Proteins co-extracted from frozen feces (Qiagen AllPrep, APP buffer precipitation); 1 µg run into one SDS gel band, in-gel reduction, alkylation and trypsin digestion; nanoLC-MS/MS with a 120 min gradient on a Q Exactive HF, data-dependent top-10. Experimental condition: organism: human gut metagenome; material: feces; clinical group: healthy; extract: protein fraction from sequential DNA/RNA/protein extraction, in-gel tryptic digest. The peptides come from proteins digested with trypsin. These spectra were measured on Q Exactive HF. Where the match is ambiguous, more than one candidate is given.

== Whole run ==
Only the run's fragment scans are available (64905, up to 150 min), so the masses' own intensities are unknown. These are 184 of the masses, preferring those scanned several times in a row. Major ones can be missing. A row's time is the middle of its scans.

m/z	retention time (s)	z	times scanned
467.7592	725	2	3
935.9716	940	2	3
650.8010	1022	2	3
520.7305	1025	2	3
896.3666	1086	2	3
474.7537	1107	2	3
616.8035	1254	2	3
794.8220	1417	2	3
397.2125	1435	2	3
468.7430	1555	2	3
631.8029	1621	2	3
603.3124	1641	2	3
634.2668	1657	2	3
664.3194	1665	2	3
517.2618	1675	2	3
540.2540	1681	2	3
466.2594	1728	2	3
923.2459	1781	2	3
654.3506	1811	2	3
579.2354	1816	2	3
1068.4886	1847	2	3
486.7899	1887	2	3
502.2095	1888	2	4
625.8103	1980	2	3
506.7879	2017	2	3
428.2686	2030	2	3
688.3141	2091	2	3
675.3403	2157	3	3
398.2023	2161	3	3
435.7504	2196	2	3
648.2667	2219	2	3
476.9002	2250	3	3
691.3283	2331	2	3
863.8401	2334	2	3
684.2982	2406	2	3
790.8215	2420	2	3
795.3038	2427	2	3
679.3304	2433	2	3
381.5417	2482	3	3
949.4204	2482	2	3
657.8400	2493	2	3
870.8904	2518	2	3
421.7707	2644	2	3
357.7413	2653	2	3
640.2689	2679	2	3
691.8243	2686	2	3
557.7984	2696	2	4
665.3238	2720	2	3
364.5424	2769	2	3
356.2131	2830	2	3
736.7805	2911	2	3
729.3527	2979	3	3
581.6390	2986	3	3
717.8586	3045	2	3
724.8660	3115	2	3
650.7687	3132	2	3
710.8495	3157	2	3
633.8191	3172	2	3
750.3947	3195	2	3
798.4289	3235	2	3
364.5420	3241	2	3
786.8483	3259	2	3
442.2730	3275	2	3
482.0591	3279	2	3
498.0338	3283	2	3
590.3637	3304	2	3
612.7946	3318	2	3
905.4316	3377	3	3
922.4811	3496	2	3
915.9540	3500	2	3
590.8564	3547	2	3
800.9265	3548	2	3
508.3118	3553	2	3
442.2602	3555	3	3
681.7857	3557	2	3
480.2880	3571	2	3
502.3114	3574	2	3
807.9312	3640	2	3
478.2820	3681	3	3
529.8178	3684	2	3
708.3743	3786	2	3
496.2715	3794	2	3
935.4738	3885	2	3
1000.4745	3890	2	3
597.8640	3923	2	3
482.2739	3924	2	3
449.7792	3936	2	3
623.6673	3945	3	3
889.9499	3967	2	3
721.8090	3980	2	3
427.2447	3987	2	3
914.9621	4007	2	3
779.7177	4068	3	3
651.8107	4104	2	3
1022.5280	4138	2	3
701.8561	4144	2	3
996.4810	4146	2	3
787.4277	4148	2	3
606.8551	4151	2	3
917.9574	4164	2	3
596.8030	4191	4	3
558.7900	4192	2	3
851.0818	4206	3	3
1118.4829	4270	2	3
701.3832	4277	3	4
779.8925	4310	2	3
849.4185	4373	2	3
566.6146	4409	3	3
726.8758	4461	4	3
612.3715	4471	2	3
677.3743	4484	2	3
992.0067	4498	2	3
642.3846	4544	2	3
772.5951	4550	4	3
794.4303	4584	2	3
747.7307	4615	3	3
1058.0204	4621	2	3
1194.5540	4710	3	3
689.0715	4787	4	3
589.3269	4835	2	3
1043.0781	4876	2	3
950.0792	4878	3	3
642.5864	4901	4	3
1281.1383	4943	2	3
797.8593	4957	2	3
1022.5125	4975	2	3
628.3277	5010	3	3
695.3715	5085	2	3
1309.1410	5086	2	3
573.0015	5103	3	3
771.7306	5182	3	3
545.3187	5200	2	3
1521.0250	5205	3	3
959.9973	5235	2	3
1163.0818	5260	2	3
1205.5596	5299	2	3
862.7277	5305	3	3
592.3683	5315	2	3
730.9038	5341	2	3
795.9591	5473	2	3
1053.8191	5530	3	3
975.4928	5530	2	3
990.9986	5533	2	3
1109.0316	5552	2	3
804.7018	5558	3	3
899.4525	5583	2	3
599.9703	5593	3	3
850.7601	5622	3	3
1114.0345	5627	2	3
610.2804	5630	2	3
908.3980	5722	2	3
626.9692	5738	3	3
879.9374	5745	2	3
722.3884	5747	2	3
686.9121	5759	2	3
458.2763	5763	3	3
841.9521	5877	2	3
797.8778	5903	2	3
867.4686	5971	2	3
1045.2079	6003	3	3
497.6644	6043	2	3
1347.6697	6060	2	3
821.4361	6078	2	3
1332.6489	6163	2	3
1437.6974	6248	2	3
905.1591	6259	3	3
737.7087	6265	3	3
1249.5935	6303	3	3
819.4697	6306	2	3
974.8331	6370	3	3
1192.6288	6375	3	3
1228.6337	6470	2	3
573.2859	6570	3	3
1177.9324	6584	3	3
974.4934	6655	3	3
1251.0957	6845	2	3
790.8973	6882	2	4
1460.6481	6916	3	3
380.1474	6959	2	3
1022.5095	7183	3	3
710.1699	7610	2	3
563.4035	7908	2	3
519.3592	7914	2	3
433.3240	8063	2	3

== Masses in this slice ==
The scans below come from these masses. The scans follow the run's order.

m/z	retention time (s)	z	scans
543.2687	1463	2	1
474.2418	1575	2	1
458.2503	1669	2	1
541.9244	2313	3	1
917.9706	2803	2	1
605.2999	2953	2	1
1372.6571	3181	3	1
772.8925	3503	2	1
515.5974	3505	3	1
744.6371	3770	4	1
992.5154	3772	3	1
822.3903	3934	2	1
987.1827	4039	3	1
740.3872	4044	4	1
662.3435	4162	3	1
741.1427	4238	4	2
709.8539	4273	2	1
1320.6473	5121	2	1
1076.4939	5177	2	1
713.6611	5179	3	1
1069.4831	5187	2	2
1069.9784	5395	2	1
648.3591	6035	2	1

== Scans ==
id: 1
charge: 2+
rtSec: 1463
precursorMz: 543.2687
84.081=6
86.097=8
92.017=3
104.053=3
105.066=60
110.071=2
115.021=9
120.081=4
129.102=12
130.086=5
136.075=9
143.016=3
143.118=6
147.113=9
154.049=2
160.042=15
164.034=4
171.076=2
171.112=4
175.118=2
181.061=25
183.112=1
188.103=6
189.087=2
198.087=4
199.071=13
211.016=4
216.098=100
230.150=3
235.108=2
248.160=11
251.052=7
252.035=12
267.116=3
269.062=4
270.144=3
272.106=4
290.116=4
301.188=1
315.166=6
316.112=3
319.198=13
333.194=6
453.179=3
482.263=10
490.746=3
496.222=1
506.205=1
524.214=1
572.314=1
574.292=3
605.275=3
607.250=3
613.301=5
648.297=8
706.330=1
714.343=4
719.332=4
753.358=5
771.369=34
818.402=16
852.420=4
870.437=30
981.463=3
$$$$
Top candidate: SQVGTMYATK [99%]
Peaks accounted for: 84.081 = immonium K-NH3, 104.053 = immonium M, 129.102 = y(1)-H2O, 130.086 = y(1)-NH3, 136.075 = immonium Y, 147.113 = y(1), 188.103 = a(2), 198.087 = b(2)-H2O, 199.071 = b(2)-NH3, 216.098 = b(2), 230.150 = y(2)-H2O, 235.108 = internal-YA, 248.160 = y(2), 272.106 = internal-GTM-H2O, 290.116 = internal-GTM, 301.188 = y(3)-H2O, 315.166 = b(3), 319.198 = y(3), 453.179 = internal-GTMY, 482.263 = y(4), 490.746 = y(9)-H2O++, 613.301 = y(5), 714.343 = y(6), 753.358 = y(7)-H2O, 771.369 = y(7), 852.420 = y(8)-H2O, 870.437 = y(8), 981.463 = y(9)-NH3

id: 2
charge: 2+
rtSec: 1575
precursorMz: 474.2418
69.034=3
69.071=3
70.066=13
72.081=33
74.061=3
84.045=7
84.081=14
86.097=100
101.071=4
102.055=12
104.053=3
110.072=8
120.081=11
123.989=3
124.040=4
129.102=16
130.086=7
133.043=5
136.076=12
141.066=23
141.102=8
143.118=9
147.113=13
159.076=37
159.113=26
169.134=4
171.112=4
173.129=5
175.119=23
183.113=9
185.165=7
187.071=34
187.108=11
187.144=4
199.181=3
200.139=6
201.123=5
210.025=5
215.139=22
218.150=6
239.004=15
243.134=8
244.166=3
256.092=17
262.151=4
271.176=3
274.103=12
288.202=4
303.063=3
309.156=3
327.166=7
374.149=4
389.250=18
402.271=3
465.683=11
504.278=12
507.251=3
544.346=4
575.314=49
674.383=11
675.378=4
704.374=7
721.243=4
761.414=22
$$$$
Top candidate: GESVADTIR [99%]
Peaks accounted for: 72.081 = immonium V, 74.061 = immonium T, 84.045 = immonium E-H2O, 86.097 = immonium L/I, 102.055 = immonium E, 143.118 = internal-VA-CO, 159.076 = a(2), 159.113 = internal-SV-CO, 171.112 = internal-VA, 175.119 = y(1), 187.071 = b(2), 187.108 = internal-SV, 187.144 = internal-TI-CO, 215.139 = internal-TI, 256.092 = b(3)-H2O, 271.176 = y(2)-NH3, 274.103 = b(3), 288.202 = y(2), 389.250 = y(3), 504.278 = y(4), 575.314 = y(5), 674.383 = y(6), 761.414 = y(7)

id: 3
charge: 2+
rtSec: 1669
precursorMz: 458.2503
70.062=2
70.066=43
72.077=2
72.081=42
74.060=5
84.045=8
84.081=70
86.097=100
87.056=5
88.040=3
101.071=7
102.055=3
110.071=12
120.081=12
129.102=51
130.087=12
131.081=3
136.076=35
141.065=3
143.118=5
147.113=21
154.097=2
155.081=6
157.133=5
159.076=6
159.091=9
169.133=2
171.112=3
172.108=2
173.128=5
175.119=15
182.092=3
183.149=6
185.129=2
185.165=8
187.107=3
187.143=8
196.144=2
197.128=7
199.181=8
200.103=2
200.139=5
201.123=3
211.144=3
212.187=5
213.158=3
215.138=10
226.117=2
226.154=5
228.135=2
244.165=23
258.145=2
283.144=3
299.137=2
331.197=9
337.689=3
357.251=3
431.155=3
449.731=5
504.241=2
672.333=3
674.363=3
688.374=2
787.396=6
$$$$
Top candidate: KWEDLPK [40%]
Peaks accounted for: 70.066 = immonium P, 84.045 = immonium E-H2O, 84.081 = immonium K-NH3, 86.097 = immonium L/I, 88.040 = immonium D, 102.055 = immonium E, 129.102 = y(1)-H2O, 130.087 = y(1)-NH3, 147.113 = y(1), 159.091 = immonium W, 226.154 = y(2)-H2O, 244.165 = y(2), 357.251 = y(3), 431.155 = internal-WED, 449.731 = parent-NH3++, 672.333 = b(5), 787.396 = y(6)

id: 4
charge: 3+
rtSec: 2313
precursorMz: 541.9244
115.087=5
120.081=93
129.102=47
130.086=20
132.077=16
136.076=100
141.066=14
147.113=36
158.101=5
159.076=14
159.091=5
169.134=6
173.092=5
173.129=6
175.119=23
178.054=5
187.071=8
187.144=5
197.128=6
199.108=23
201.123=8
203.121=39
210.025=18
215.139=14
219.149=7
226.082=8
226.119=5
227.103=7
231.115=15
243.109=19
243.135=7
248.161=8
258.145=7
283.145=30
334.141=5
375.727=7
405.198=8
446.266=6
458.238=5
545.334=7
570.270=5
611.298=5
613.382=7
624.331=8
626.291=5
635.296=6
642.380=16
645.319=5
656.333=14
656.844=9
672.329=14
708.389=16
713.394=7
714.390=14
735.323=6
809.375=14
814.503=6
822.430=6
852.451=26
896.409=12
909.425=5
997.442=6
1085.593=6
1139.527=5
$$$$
Top candidate: NQIEAATSDFDREK [90%]
Peaks accounted for: 120.081 = immonium F, 129.102 = y(1)-H2O, 130.086 = y(1)-NH3, 147.113 = y(1), 226.082 = b(2)-NH3, 243.109 = b(2), 258.145 = y(2)-H2O, 405.198 = y(6)++, 570.270 = y(10)++, 809.375 = y(6), 896.409 = y(7), 997.442 = y(8), 1139.527 = y(10)

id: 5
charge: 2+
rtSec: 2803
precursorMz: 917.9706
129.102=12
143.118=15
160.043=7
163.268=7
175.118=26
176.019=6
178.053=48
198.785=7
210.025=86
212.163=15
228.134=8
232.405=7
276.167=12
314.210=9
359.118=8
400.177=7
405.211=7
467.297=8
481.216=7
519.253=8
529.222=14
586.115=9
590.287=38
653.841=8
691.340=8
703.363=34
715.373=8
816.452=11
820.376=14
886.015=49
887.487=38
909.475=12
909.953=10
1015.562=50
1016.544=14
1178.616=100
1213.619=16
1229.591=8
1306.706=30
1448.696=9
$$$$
Top candidate: AVDNEKYQALLANETR [99%]
Peaks accounted for: 143.118 = a(2), 175.118 = y(1), 276.167 = y(2), 359.118 = internal-DNE, 400.177 = b(4), 405.211 = y(3), 519.253 = y(4), 529.222 = b(5), 590.287 = y(5), 703.363 = y(6), 816.452 = y(7), 820.376 = b(7), 887.487 = y(8), 1015.562 = y(9), 1178.616 = y(10), 1306.706 = y(11)

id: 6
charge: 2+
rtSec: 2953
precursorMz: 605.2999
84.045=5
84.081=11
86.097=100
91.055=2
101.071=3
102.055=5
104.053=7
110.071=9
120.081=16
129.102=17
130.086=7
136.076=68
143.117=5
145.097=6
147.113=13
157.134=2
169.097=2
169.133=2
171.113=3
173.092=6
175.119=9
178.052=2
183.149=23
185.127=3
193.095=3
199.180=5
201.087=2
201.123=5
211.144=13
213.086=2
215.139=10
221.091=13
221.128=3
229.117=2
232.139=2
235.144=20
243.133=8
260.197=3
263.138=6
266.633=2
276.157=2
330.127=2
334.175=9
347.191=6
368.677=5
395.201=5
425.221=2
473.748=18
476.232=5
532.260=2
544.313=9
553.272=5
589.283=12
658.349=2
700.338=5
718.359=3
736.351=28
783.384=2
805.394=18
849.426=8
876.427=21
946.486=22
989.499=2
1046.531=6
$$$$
Top candidate: YGIASIEEAEK [99%]
Peaks accounted for: 84.045 = immonium E-H2O, 84.081 = immonium K-NH3, 86.097 = immonium L/I, 102.055 = immonium E, 129.102 = y(1)-H2O, 130.086 = y(1)-NH3, 136.076 = immonium Y, 143.117 = internal-GI-CO, 147.113 = y(1), 157.134 = internal-IA-CO, 171.113 = internal-GI, 173.092 = internal-EA-CO, 185.127 = internal-IA, 193.095 = a(2), 201.087 = internal-EA, 201.123 = internal-SI, 215.139 = internal-IE-CO, 221.091 = b(2), 243.133 = internal-IE, 276.157 = y(2), 330.127 = internal-EEA, 334.175 = b(3), 347.191 = y(3), 476.232 = y(4), 718.359 = y(6), 805.394 = y(7), 876.427 = y(8), 1046.531 = y(10)

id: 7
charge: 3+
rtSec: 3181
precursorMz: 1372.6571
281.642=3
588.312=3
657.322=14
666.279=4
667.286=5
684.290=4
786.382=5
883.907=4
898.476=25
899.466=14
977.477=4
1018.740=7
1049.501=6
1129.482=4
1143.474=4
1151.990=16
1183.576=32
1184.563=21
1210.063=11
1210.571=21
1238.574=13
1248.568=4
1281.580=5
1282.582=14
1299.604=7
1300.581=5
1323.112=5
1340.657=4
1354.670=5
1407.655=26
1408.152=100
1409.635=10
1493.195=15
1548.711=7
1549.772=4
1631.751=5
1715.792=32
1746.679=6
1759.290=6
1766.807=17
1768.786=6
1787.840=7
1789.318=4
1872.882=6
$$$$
Top candidate: no peptide assigned

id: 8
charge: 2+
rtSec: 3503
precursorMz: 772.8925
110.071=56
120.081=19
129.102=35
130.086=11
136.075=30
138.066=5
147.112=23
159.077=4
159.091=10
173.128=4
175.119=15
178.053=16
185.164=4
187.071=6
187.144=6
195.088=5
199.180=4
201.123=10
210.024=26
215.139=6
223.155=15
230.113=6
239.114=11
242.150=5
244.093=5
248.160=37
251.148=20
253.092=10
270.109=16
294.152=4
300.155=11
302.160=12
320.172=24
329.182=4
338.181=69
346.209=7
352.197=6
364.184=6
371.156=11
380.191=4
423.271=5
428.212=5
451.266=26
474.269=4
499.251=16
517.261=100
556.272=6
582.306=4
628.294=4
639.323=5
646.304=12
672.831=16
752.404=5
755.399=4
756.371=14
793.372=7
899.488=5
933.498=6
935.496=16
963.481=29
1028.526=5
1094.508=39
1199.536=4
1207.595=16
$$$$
Top candidate: VTHLMGLFEPGDTK [99%]
Peaks accounted for: 110.071 = immonium H, 120.081 = immonium F, 129.102 = y(1)-H2O, 130.086 = y(1)-NH3, 147.112 = y(1), 173.128 = a(2), 201.123 = b(2), 223.155 = internal-HL-CO, 239.114 = internal-TH, 248.160 = y(2), 251.148 = internal-HL, 270.109 = internal-PGD, 320.172 = b(3)-H2O, 338.181 = b(3), 352.197 = internal-THL, 371.156 = internal-PGDT, 423.271 = a(4), 451.266 = b(4), 499.251 = y(5)-H2O, 517.261 = y(5), 582.306 = b(5), 628.294 = y(6)-H2O, 639.323 = b(6), 646.304 = y(6), 672.831 = y(12)++, 752.404 = b(7), 793.372 = y(7), 899.488 = b(8), 963.481 = y(9), 1028.526 = b(9), 1094.508 = y(10), 1207.595 = y(11)

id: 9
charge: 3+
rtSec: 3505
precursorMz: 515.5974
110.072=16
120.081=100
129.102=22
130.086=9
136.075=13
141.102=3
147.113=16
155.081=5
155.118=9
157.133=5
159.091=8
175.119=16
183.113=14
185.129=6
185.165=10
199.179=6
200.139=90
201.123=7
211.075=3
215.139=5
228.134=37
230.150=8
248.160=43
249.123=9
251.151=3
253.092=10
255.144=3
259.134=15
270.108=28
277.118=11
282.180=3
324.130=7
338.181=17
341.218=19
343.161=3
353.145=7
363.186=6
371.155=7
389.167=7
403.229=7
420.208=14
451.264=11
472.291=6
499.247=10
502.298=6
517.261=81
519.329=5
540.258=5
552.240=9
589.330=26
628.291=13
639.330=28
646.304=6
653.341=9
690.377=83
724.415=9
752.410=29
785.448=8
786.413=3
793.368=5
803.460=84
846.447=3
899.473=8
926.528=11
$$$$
Same neutral mass as scan 8, at another charge and at about the same time. Shared peaks include scan 8's b(6), b(7), b(8), y(1), y(2), y(5), y(6) and y(7).
Top candidate: VTHLMGLFEPGDTK [99%]
Peaks accounted for: 110.072 = immonium H, 120.081 = immonium F, 129.102 = y(1)-H2O, 130.086 = y(1)-NH3, 147.113 = y(1), 155.081 = internal-PG, 183.113 = b(2)-H2O, 201.123 = b(2), 230.150 = y(2)-H2O, 248.160 = y(2), 249.123 = internal-FE-CO, 251.151 = internal-HL, 259.134 = y(5)++, 270.108 = internal-PGD, 277.118 = internal-FE, 338.181 = b(3), 363.186 = y(3), 371.155 = internal-PGDT, 420.208 = y(4), 451.264 = b(4), 499.247 = y(5)-H2O, 517.261 = y(5), 628.291 = y(6)-H2O, 639.330 = b(6), 646.304 = y(6), 724.415 = a(7), 752.410 = b(7), 793.368 = y(7), 899.473 = b(8)

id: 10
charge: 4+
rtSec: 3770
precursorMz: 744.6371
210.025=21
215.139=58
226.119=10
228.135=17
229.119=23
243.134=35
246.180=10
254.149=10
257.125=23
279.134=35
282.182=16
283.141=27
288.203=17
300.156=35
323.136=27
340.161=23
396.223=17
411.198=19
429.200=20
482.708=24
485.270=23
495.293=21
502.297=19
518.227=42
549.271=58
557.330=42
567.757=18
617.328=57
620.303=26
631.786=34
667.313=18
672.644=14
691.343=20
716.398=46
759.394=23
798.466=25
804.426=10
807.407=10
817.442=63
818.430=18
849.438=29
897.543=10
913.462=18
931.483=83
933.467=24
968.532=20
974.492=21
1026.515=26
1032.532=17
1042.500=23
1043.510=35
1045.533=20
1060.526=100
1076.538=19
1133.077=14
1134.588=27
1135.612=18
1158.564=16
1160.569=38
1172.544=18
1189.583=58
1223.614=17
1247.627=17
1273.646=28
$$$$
Top candidate: ANATAPAINVIENEKDYKVELAAPGM(+15.99)TK isolated at M+1 [70%]; else ANATAPAINVIENEKDYKVELAAP(+15.99)GMTK isolated at M+1 [15%]
The site of the modification is ambiguous.
Fragments explained for the first candidate: 257.125 = b(3), 340.161 = b(4)-H2O, 411.198 = b(5)-H2O, 485.270 = y(5)-CH4SO, 549.271 = y(5), 620.303 = y(6), 691.343 = y(7), 804.426 = y(8), 807.407 = b(9)-NH3, 849.438 = y(23)+++, 933.467 = y(9), 968.532 = y(10)-CH4SO, 1026.515 = y(18)++, 1032.532 = y(10), 1133.077 = y(20)++, 1273.646 = y(23)++

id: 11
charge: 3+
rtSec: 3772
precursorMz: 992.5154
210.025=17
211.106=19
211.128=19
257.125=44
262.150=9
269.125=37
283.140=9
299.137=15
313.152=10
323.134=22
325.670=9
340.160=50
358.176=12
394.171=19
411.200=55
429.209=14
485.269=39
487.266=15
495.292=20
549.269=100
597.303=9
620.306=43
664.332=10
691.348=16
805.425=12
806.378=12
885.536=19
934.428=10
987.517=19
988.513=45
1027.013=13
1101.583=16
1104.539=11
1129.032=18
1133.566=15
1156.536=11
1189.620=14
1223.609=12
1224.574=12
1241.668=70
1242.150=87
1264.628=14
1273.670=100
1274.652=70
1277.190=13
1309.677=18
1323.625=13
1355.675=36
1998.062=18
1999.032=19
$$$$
Top candidate: ANATAPAINVIENEKDYKVELAAPGM(+15.99)TK isolated at M+1 [65%]; else ANATAPAINVIENEKDYKVELAAP(+15.99)GMTK isolated at M+1 [15%]; else ANATAPAINVIEN(+0.98)EKDYKVELAAPGM(+15.99)TK [10%]
Fragments explained for the first candidate: 257.125 = b(3), 340.160 = b(4)-H2O, 358.176 = b(4), 411.200 = b(5)-H2O, 429.209 = b(5), 495.292 = internal-PAINV, 549.269 = y(5), 597.303 = b(7), 620.306 = y(6), 691.348 = y(7), 1189.620 = y(21)++, 1241.668 = y(23)-CH4SO++, 1273.670 = y(23)++, 1355.675 = b(26)-NH3++

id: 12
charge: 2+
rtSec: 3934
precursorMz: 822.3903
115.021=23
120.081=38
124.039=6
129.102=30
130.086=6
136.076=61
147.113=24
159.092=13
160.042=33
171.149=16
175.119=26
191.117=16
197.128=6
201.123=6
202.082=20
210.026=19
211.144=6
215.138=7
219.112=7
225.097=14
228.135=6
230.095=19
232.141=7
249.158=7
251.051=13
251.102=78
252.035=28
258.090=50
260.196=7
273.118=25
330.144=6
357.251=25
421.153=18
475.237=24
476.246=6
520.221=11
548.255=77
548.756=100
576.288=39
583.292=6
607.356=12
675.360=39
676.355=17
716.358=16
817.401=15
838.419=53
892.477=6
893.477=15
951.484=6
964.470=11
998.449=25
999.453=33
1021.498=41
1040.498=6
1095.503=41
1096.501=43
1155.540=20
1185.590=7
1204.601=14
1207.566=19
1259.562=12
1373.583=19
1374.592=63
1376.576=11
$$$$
Top candidate: NSAYWGFTPESEVR isolated at M+1 [90%]
Peaks accounted for: 120.081 = immonium F, 136.076 = immonium Y, 159.092 = immonium W, 175.119 = y(1), 202.082 = b(2), 273.118 = b(3), 716.358 = y(6), 817.401 = y(7), 964.470 = y(8), 1021.498 = y(9), 1207.566 = y(10)

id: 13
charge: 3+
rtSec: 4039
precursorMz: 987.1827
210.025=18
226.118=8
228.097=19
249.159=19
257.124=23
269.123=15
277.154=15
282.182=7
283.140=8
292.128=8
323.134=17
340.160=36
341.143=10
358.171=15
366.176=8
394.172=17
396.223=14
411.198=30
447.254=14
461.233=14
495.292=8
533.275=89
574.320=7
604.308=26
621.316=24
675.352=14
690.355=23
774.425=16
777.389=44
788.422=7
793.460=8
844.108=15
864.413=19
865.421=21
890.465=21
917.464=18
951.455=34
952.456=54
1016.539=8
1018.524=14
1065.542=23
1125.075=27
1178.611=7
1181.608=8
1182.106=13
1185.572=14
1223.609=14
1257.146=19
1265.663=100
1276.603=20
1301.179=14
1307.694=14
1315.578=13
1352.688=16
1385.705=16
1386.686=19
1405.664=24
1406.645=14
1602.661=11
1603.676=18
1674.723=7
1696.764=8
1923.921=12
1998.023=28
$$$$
Top candidate: ANATAPAINVIENEKDYKVELAAPGMTK isolated at M+1 [90%]
Peaks accounted for: 226.118 = internal-APG, 257.124 = b(3), 282.182 = internal-PAI, 340.160 = b(4)-H2O, 341.143 = b(4)-NH3, 358.171 = b(4), 396.223 = internal-PAIN, 411.198 = b(5)-H2O, 495.292 = internal-PAINV, 533.275 = y(5), 604.308 = y(6), 675.352 = y(7), 788.422 = y(8), 917.464 = y(9), 1016.539 = y(10), 1018.524 = y(18)++, 1125.075 = y(20)++, 1181.608 = y(21)++, 1182.106 = y(21)++ M+1, 1257.146 = y(23)-NH3++, 1265.663 = y(23)++, 1301.179 = y(24)++, 1307.694 = y(12)

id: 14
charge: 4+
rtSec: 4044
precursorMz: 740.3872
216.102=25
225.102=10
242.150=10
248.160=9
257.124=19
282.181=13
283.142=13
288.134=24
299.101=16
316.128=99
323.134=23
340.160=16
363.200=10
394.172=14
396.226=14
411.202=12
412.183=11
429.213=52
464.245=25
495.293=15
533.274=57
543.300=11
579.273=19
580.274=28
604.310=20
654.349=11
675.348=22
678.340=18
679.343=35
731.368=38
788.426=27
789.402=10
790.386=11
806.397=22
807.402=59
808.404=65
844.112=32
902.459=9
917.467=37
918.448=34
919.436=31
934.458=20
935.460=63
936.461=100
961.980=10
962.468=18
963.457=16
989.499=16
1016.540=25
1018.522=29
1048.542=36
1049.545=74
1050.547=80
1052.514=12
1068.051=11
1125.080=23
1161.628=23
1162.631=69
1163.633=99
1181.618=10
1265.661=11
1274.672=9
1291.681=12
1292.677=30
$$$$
Top candidate: ANATAPAINVIENEKDYKVELAAPGMTK [99%]
Peaks accounted for: 248.160 = y(2), 257.124 = b(3), 282.181 = internal-PAI, 340.160 = b(4)-H2O, 396.226 = internal-PAIN, 411.202 = b(5)-H2O, 412.183 = b(5)-NH3, 429.213 = b(5), 495.293 = internal-PAINV, 533.274 = y(5), 580.274 = b(7)-NH3, 604.310 = y(6), 654.349 = y(12)++, 675.348 = y(7), 679.343 = y(18)+++, 788.426 = y(8), 807.402 = b(9)-NH3, 844.112 = y(23)+++, 917.467 = y(9), 961.980 = y(17)++, 1016.540 = y(10), 1018.522 = y(18)++, 1068.051 = y(19)++, 1125.080 = y(20)++, 1181.618 = y(21)++, 1265.661 = y(23)++, 1292.677 = y(24)-NH3++

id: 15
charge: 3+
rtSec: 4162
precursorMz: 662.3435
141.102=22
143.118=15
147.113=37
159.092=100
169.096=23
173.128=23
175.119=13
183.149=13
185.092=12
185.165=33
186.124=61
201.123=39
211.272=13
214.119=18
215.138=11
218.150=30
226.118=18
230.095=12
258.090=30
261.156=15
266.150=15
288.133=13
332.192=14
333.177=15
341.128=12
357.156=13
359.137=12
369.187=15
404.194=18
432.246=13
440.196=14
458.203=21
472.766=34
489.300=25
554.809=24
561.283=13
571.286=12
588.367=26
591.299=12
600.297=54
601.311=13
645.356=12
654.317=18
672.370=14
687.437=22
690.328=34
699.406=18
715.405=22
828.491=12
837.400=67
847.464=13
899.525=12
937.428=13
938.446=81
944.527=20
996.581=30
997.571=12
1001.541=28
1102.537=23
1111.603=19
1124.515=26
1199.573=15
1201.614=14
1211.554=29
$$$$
Top candidate: NVPC(+57.02)TVIEAGPC(+57.02)VVTQIK [99%]
Peaks accounted for: 147.113 = y(1), 186.124 = a(2), 214.119 = b(2), 226.118 = internal-AGP, 341.128 = internal-PC(+57.02)T-H2O, 357.156 = internal-VPC(+57.02), 359.137 = internal-PC(+57.02)T, 458.203 = internal-VPC(+57.02)T, 472.766 = y(8)++, 489.300 = y(4), 571.286 = internal-PC(+57.02)TVI, 588.367 = y(5), 601.311 = y(11)++, 687.437 = y(6), 847.464 = y(7), 944.527 = y(8), 1001.541 = y(9), 1201.614 = y(11)
Another precursor seems to contribute: LSWTFEEVDAK, charge 2, m/z 662.82; its peaks: 201.123 = b(2), 218.150 = y(2), 333.177 = y(3), 432.246 = y(4), 561.283 = y(5), 690.328 = y(6), 837.400 = y(7), 938.446 = y(8), 1124.515 = y(9), 1211.554 = y(10)

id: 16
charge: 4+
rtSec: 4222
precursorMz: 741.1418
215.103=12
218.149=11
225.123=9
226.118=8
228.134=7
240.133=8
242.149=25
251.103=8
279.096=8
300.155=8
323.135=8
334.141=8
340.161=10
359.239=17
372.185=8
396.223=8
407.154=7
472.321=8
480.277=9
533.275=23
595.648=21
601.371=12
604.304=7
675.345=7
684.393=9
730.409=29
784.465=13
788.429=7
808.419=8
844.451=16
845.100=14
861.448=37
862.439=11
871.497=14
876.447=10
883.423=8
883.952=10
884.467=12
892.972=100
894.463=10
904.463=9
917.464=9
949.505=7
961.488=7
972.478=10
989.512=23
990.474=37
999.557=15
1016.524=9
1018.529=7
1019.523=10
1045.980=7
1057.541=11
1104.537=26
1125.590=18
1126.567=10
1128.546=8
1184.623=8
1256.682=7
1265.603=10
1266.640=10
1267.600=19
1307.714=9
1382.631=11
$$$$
Top candidate: ANATAPAINVIENEKDYKVELAAPGMTK isolated at M+3 [80%]; else ANATAPAIN(+0.98)VIENEKDYKVELAAPGMTK isolated at M+2 [5%]
A deamidated peptide is hard to tell from a heavier isotope of the unmodified one.
Fragments explained for the first candidate: 340.161 = b(4)-H2O, 533.275 = y(5), 604.304 = y(6), 675.345 = y(7), 788.429 = y(8), 904.463 = b(26)+++, 917.464 = y(9), 1018.529 = y(18)++, 1256.682 = y(23)-H2O++, 1307.714 = y(12)

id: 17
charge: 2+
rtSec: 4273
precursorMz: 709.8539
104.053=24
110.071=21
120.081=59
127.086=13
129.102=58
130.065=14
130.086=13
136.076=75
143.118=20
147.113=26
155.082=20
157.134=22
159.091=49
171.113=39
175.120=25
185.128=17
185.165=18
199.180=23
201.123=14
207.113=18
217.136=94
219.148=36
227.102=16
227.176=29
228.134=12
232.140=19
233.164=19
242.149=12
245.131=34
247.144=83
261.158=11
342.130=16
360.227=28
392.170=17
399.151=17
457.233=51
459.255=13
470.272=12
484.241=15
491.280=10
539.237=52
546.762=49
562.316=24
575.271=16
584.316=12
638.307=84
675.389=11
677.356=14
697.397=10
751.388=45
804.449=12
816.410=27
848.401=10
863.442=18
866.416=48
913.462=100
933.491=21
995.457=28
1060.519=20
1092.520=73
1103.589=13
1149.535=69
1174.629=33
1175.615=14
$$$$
Top candidate: none found

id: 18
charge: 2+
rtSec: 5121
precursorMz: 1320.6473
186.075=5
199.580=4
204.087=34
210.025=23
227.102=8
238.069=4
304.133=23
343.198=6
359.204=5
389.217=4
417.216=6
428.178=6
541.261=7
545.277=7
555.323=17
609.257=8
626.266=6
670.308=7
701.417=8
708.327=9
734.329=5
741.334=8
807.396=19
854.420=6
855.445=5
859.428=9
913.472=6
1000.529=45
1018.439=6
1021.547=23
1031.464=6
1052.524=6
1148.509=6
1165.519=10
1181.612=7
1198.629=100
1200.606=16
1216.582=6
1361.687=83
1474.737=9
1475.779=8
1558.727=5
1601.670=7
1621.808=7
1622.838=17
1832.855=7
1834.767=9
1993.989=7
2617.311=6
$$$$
Top candidate: TAMLQTGEADFIYPTPSDQIEAIK isolated at M+1 [90%]
Peaks accounted for: 304.133 = b(3), 343.198 = internal-LQT, 417.216 = b(4), 428.178 = internal-PSDQ, 541.261 = internal-PSDQI, 545.277 = b(5), 670.308 = internal-PSDQIE, 701.417 = y(6), 1000.529 = y(9), 1018.439 = b(10), 1165.519 = b(11), 1181.612 = y(11)-NH3, 1198.629 = y(11), 1361.687 = y(12), 1993.989 = y(18)

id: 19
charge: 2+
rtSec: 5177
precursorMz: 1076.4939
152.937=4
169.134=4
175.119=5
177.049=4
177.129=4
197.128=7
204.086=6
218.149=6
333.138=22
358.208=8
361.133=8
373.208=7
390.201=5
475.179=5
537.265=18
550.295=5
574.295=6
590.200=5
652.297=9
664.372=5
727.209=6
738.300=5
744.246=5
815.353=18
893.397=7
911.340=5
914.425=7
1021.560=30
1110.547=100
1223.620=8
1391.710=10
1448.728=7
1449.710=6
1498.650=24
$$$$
Top candidate: C(+71.04)WNDNGPAIPVVYDFGDAK [75%]
Peaks accounted for: 169.134 = internal-PV-CO, 197.128 = internal-PV, 218.149 = y(2), 333.138 = a(2), 361.133 = b(2), 390.201 = y(4), 475.179 = b(3), 537.265 = y(5), 590.200 = b(4), 652.297 = y(6), 744.246 = b(6)-NH3, 815.353 = y(7), 911.340 = b(8)-H2O, 914.425 = y(8), 1110.547 = y(10), 1223.620 = y(11), 1391.710 = y(13), 1448.728 = y(14)

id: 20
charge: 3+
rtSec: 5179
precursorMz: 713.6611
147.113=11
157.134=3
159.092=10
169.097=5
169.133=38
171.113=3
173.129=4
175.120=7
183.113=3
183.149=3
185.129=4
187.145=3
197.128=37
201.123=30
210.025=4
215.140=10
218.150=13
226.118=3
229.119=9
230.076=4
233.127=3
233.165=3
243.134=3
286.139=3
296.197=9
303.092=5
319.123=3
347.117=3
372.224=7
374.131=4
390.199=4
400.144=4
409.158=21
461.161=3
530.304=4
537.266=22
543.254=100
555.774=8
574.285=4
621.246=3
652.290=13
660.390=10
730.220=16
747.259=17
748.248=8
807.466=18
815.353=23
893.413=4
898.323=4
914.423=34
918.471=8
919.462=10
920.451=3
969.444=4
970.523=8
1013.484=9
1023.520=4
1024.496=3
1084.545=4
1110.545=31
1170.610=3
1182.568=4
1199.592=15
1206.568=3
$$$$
Top candidate: C(+57.02)WNDNGPAIPVVYDFGDAK isolated at M+1 [99%]
Peaks accounted for: 147.113 = y(1), 159.092 = immonium W, 201.123 = y(2)-NH3, 218.150 = y(2), 226.118 = internal-GPA, 296.197 = internal-PVV, 319.123 = a(2), 347.117 = b(2), 390.199 = y(4), 461.161 = b(3), 537.266 = y(5), 555.774 = y(10)++, 574.285 = internal-PVVYD, 652.290 = y(6), 730.220 = b(6)-NH3, 747.259 = b(6), 815.353 = y(7), 898.323 = b(8)-NH3, 914.423 = y(8), 1013.484 = y(9), 1110.545 = y(10)

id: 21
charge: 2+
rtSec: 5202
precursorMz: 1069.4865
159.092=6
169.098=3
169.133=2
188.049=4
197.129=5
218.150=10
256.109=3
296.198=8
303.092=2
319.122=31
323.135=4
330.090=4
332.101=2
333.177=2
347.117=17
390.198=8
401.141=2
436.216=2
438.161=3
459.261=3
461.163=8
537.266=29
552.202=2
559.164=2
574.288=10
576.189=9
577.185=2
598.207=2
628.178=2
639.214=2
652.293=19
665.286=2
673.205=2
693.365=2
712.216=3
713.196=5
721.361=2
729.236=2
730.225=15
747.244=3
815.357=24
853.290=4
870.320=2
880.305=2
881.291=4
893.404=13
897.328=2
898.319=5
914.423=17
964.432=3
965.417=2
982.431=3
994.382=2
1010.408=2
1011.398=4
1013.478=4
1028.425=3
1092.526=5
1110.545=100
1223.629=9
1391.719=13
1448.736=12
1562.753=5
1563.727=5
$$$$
Top candidate: C(+57.02)WNDNGPAIPVVYDFGDAK [99%]
Peaks accounted for: 159.092 = immonium W, 169.098 = internal-PA, 169.133 = internal-PV-CO, 197.129 = internal-PV, 218.150 = y(2), 296.198 = internal-PVV, 319.122 = a(2), 333.177 = y(3), 347.117 = b(2), 390.198 = y(4), 401.141 = internal-NDNG, 459.261 = internal-PVVY, 461.163 = b(3), 537.266 = y(5), 559.164 = b(4)-NH3, 574.288 = internal-PVVYD, 576.189 = b(4), 652.293 = y(6), 673.205 = b(5)-NH3, 729.236 = b(6)-H2O, 730.225 = b(6)-NH3, 747.244 = b(6), 815.357 = y(7), 897.328 = b(8)-H2O, 898.319 = b(8)-NH3, 914.423 = y(8), 1010.408 = b(9)-H2O, 1011.398 = b(9)-NH3, 1028.425 = b(9), 1092.526 = y(10)-H2O, 1110.545 = y(10), 1223.629 = y(11), 1391.719 = y(13), 1448.736 = y(14)

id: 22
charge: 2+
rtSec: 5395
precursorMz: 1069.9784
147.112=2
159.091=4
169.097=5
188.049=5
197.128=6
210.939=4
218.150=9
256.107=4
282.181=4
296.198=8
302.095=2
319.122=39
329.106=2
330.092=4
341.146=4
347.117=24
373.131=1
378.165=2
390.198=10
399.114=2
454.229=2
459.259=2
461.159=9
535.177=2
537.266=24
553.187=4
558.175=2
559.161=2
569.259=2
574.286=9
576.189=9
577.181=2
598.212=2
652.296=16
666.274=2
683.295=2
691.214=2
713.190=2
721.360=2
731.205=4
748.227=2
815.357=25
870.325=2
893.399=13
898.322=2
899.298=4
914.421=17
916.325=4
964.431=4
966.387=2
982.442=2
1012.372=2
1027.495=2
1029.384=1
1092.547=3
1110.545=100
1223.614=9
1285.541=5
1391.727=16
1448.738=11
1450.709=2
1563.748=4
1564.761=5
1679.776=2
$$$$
Against scan 21, this peptide measures about 0.98 Da heavier. Recurring here: that scan's y(4), y(5), y(6), y(7), y(8), y(10), y(13) and y(14). Shifted by that mass: scan 21's b(6) to 748.227.
Top candidate: C(+57.02)WNDN(+0.98)GPAIPVVYDFGDAK [99%]
Peaks accounted for: 147.112 = y(1), 159.091 = immonium W, 169.097 = internal-PA, 197.128 = internal-PV, 218.150 = y(2), 282.181 = internal-PAI, 296.198 = internal-PVV, 319.122 = a(2), 329.106 = b(2)-H2O, 341.146 = internal-N(+0.98)GPA, 347.117 = b(2), 378.165 = internal-VYD, 390.198 = y(4), 459.259 = internal-PVVY, 461.159 = b(3), 537.266 = y(5), 558.175 = b(4)-H2O, 559.161 = b(4)-NH3, 574.286 = internal-PVVYD, 576.189 = b(4), 652.296 = y(6), 691.214 = b(5), 731.205 = b(6)-NH3, 748.227 = b(6), 815.357 = y(7), 898.322 = b(8)-H2O, 899.298 = b(8)-NH3, 914.421 = y(8), 916.325 = b(8), 1012.372 = b(9)-NH3, 1092.547 = y(10)-H2O, 1110.545 = y(10), 1391.727 = y(13), 1448.738 = y(14)

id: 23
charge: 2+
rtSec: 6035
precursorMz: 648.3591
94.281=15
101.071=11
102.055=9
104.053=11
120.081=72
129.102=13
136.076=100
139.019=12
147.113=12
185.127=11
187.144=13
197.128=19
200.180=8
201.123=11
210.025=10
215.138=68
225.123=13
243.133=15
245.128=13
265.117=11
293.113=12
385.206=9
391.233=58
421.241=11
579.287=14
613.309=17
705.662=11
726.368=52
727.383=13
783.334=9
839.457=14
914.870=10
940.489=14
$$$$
Top candidate: ELLTLFGMPFK [99%]
Peaks accounted for: 102.055 = a(1), 104.053 = immonium M, 120.081 = immonium F, 129.102 = y(1)-H2O, 147.113 = y(1), 215.138 = a(2), 225.123 = b(2)-H2O, 243.133 = b(2), 245.128 = internal-PF, 391.233 = y(3), 579.287 = y(5), 726.368 = y(6), 839.457 = y(7), 940.489 = y(8)

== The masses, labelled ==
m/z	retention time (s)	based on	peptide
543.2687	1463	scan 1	SQVGTMYATK
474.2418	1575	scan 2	GESVADTIR
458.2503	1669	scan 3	KWEDLPK (only a guess)
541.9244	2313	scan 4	NQIEAATSDFDREK
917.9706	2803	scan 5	AVDNEKYQALLANETR
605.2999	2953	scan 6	YGIASIEEAEK
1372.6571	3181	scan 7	unknown
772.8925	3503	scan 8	VTHLMGLFEPGDTK
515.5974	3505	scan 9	VTHLMGLFEPGDTK
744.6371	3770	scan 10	ANATAPAINVIENEKDYKVELAAPGM(+15.99)TK isolated at M+1 (site uncertain)
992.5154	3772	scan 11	ANATAPAINVIENEKDYKVELAAPGM(+15.99)TK isolated at M+1 (modification uncertain)
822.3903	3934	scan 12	NSAYWGFTPESEVR isolated at M+1
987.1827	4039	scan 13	ANATAPAINVIENEKDYKVELAAPGMTK isolated at M+1
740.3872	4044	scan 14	ANATAPAINVIENEKDYKVELAAPGMTK
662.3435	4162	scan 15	NVPC(+57.02)TVIEAGPC(+57.02)VVTQIK
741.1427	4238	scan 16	ANATAPAINVIENEKDYKVELAAPGMTK isolated at M+3 (uncertain)
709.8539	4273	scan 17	unknown
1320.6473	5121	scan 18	TAMLQTGEADFIYPTPSDQIEAIK isolated at M+1
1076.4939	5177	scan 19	C(+71.04)WNDNGPAIPVVYDFGDAK (uncertain)
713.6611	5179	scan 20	C(+57.02)WNDNGPAIPVVYDFGDAK isolated at M+1
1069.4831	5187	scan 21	C(+57.02)WNDNGPAIPVVYDFGDAK
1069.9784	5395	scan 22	C(+57.02)WNDN(+0.98)GPAIPVVYDFGDAK
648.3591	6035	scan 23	ELLTLFGMPFK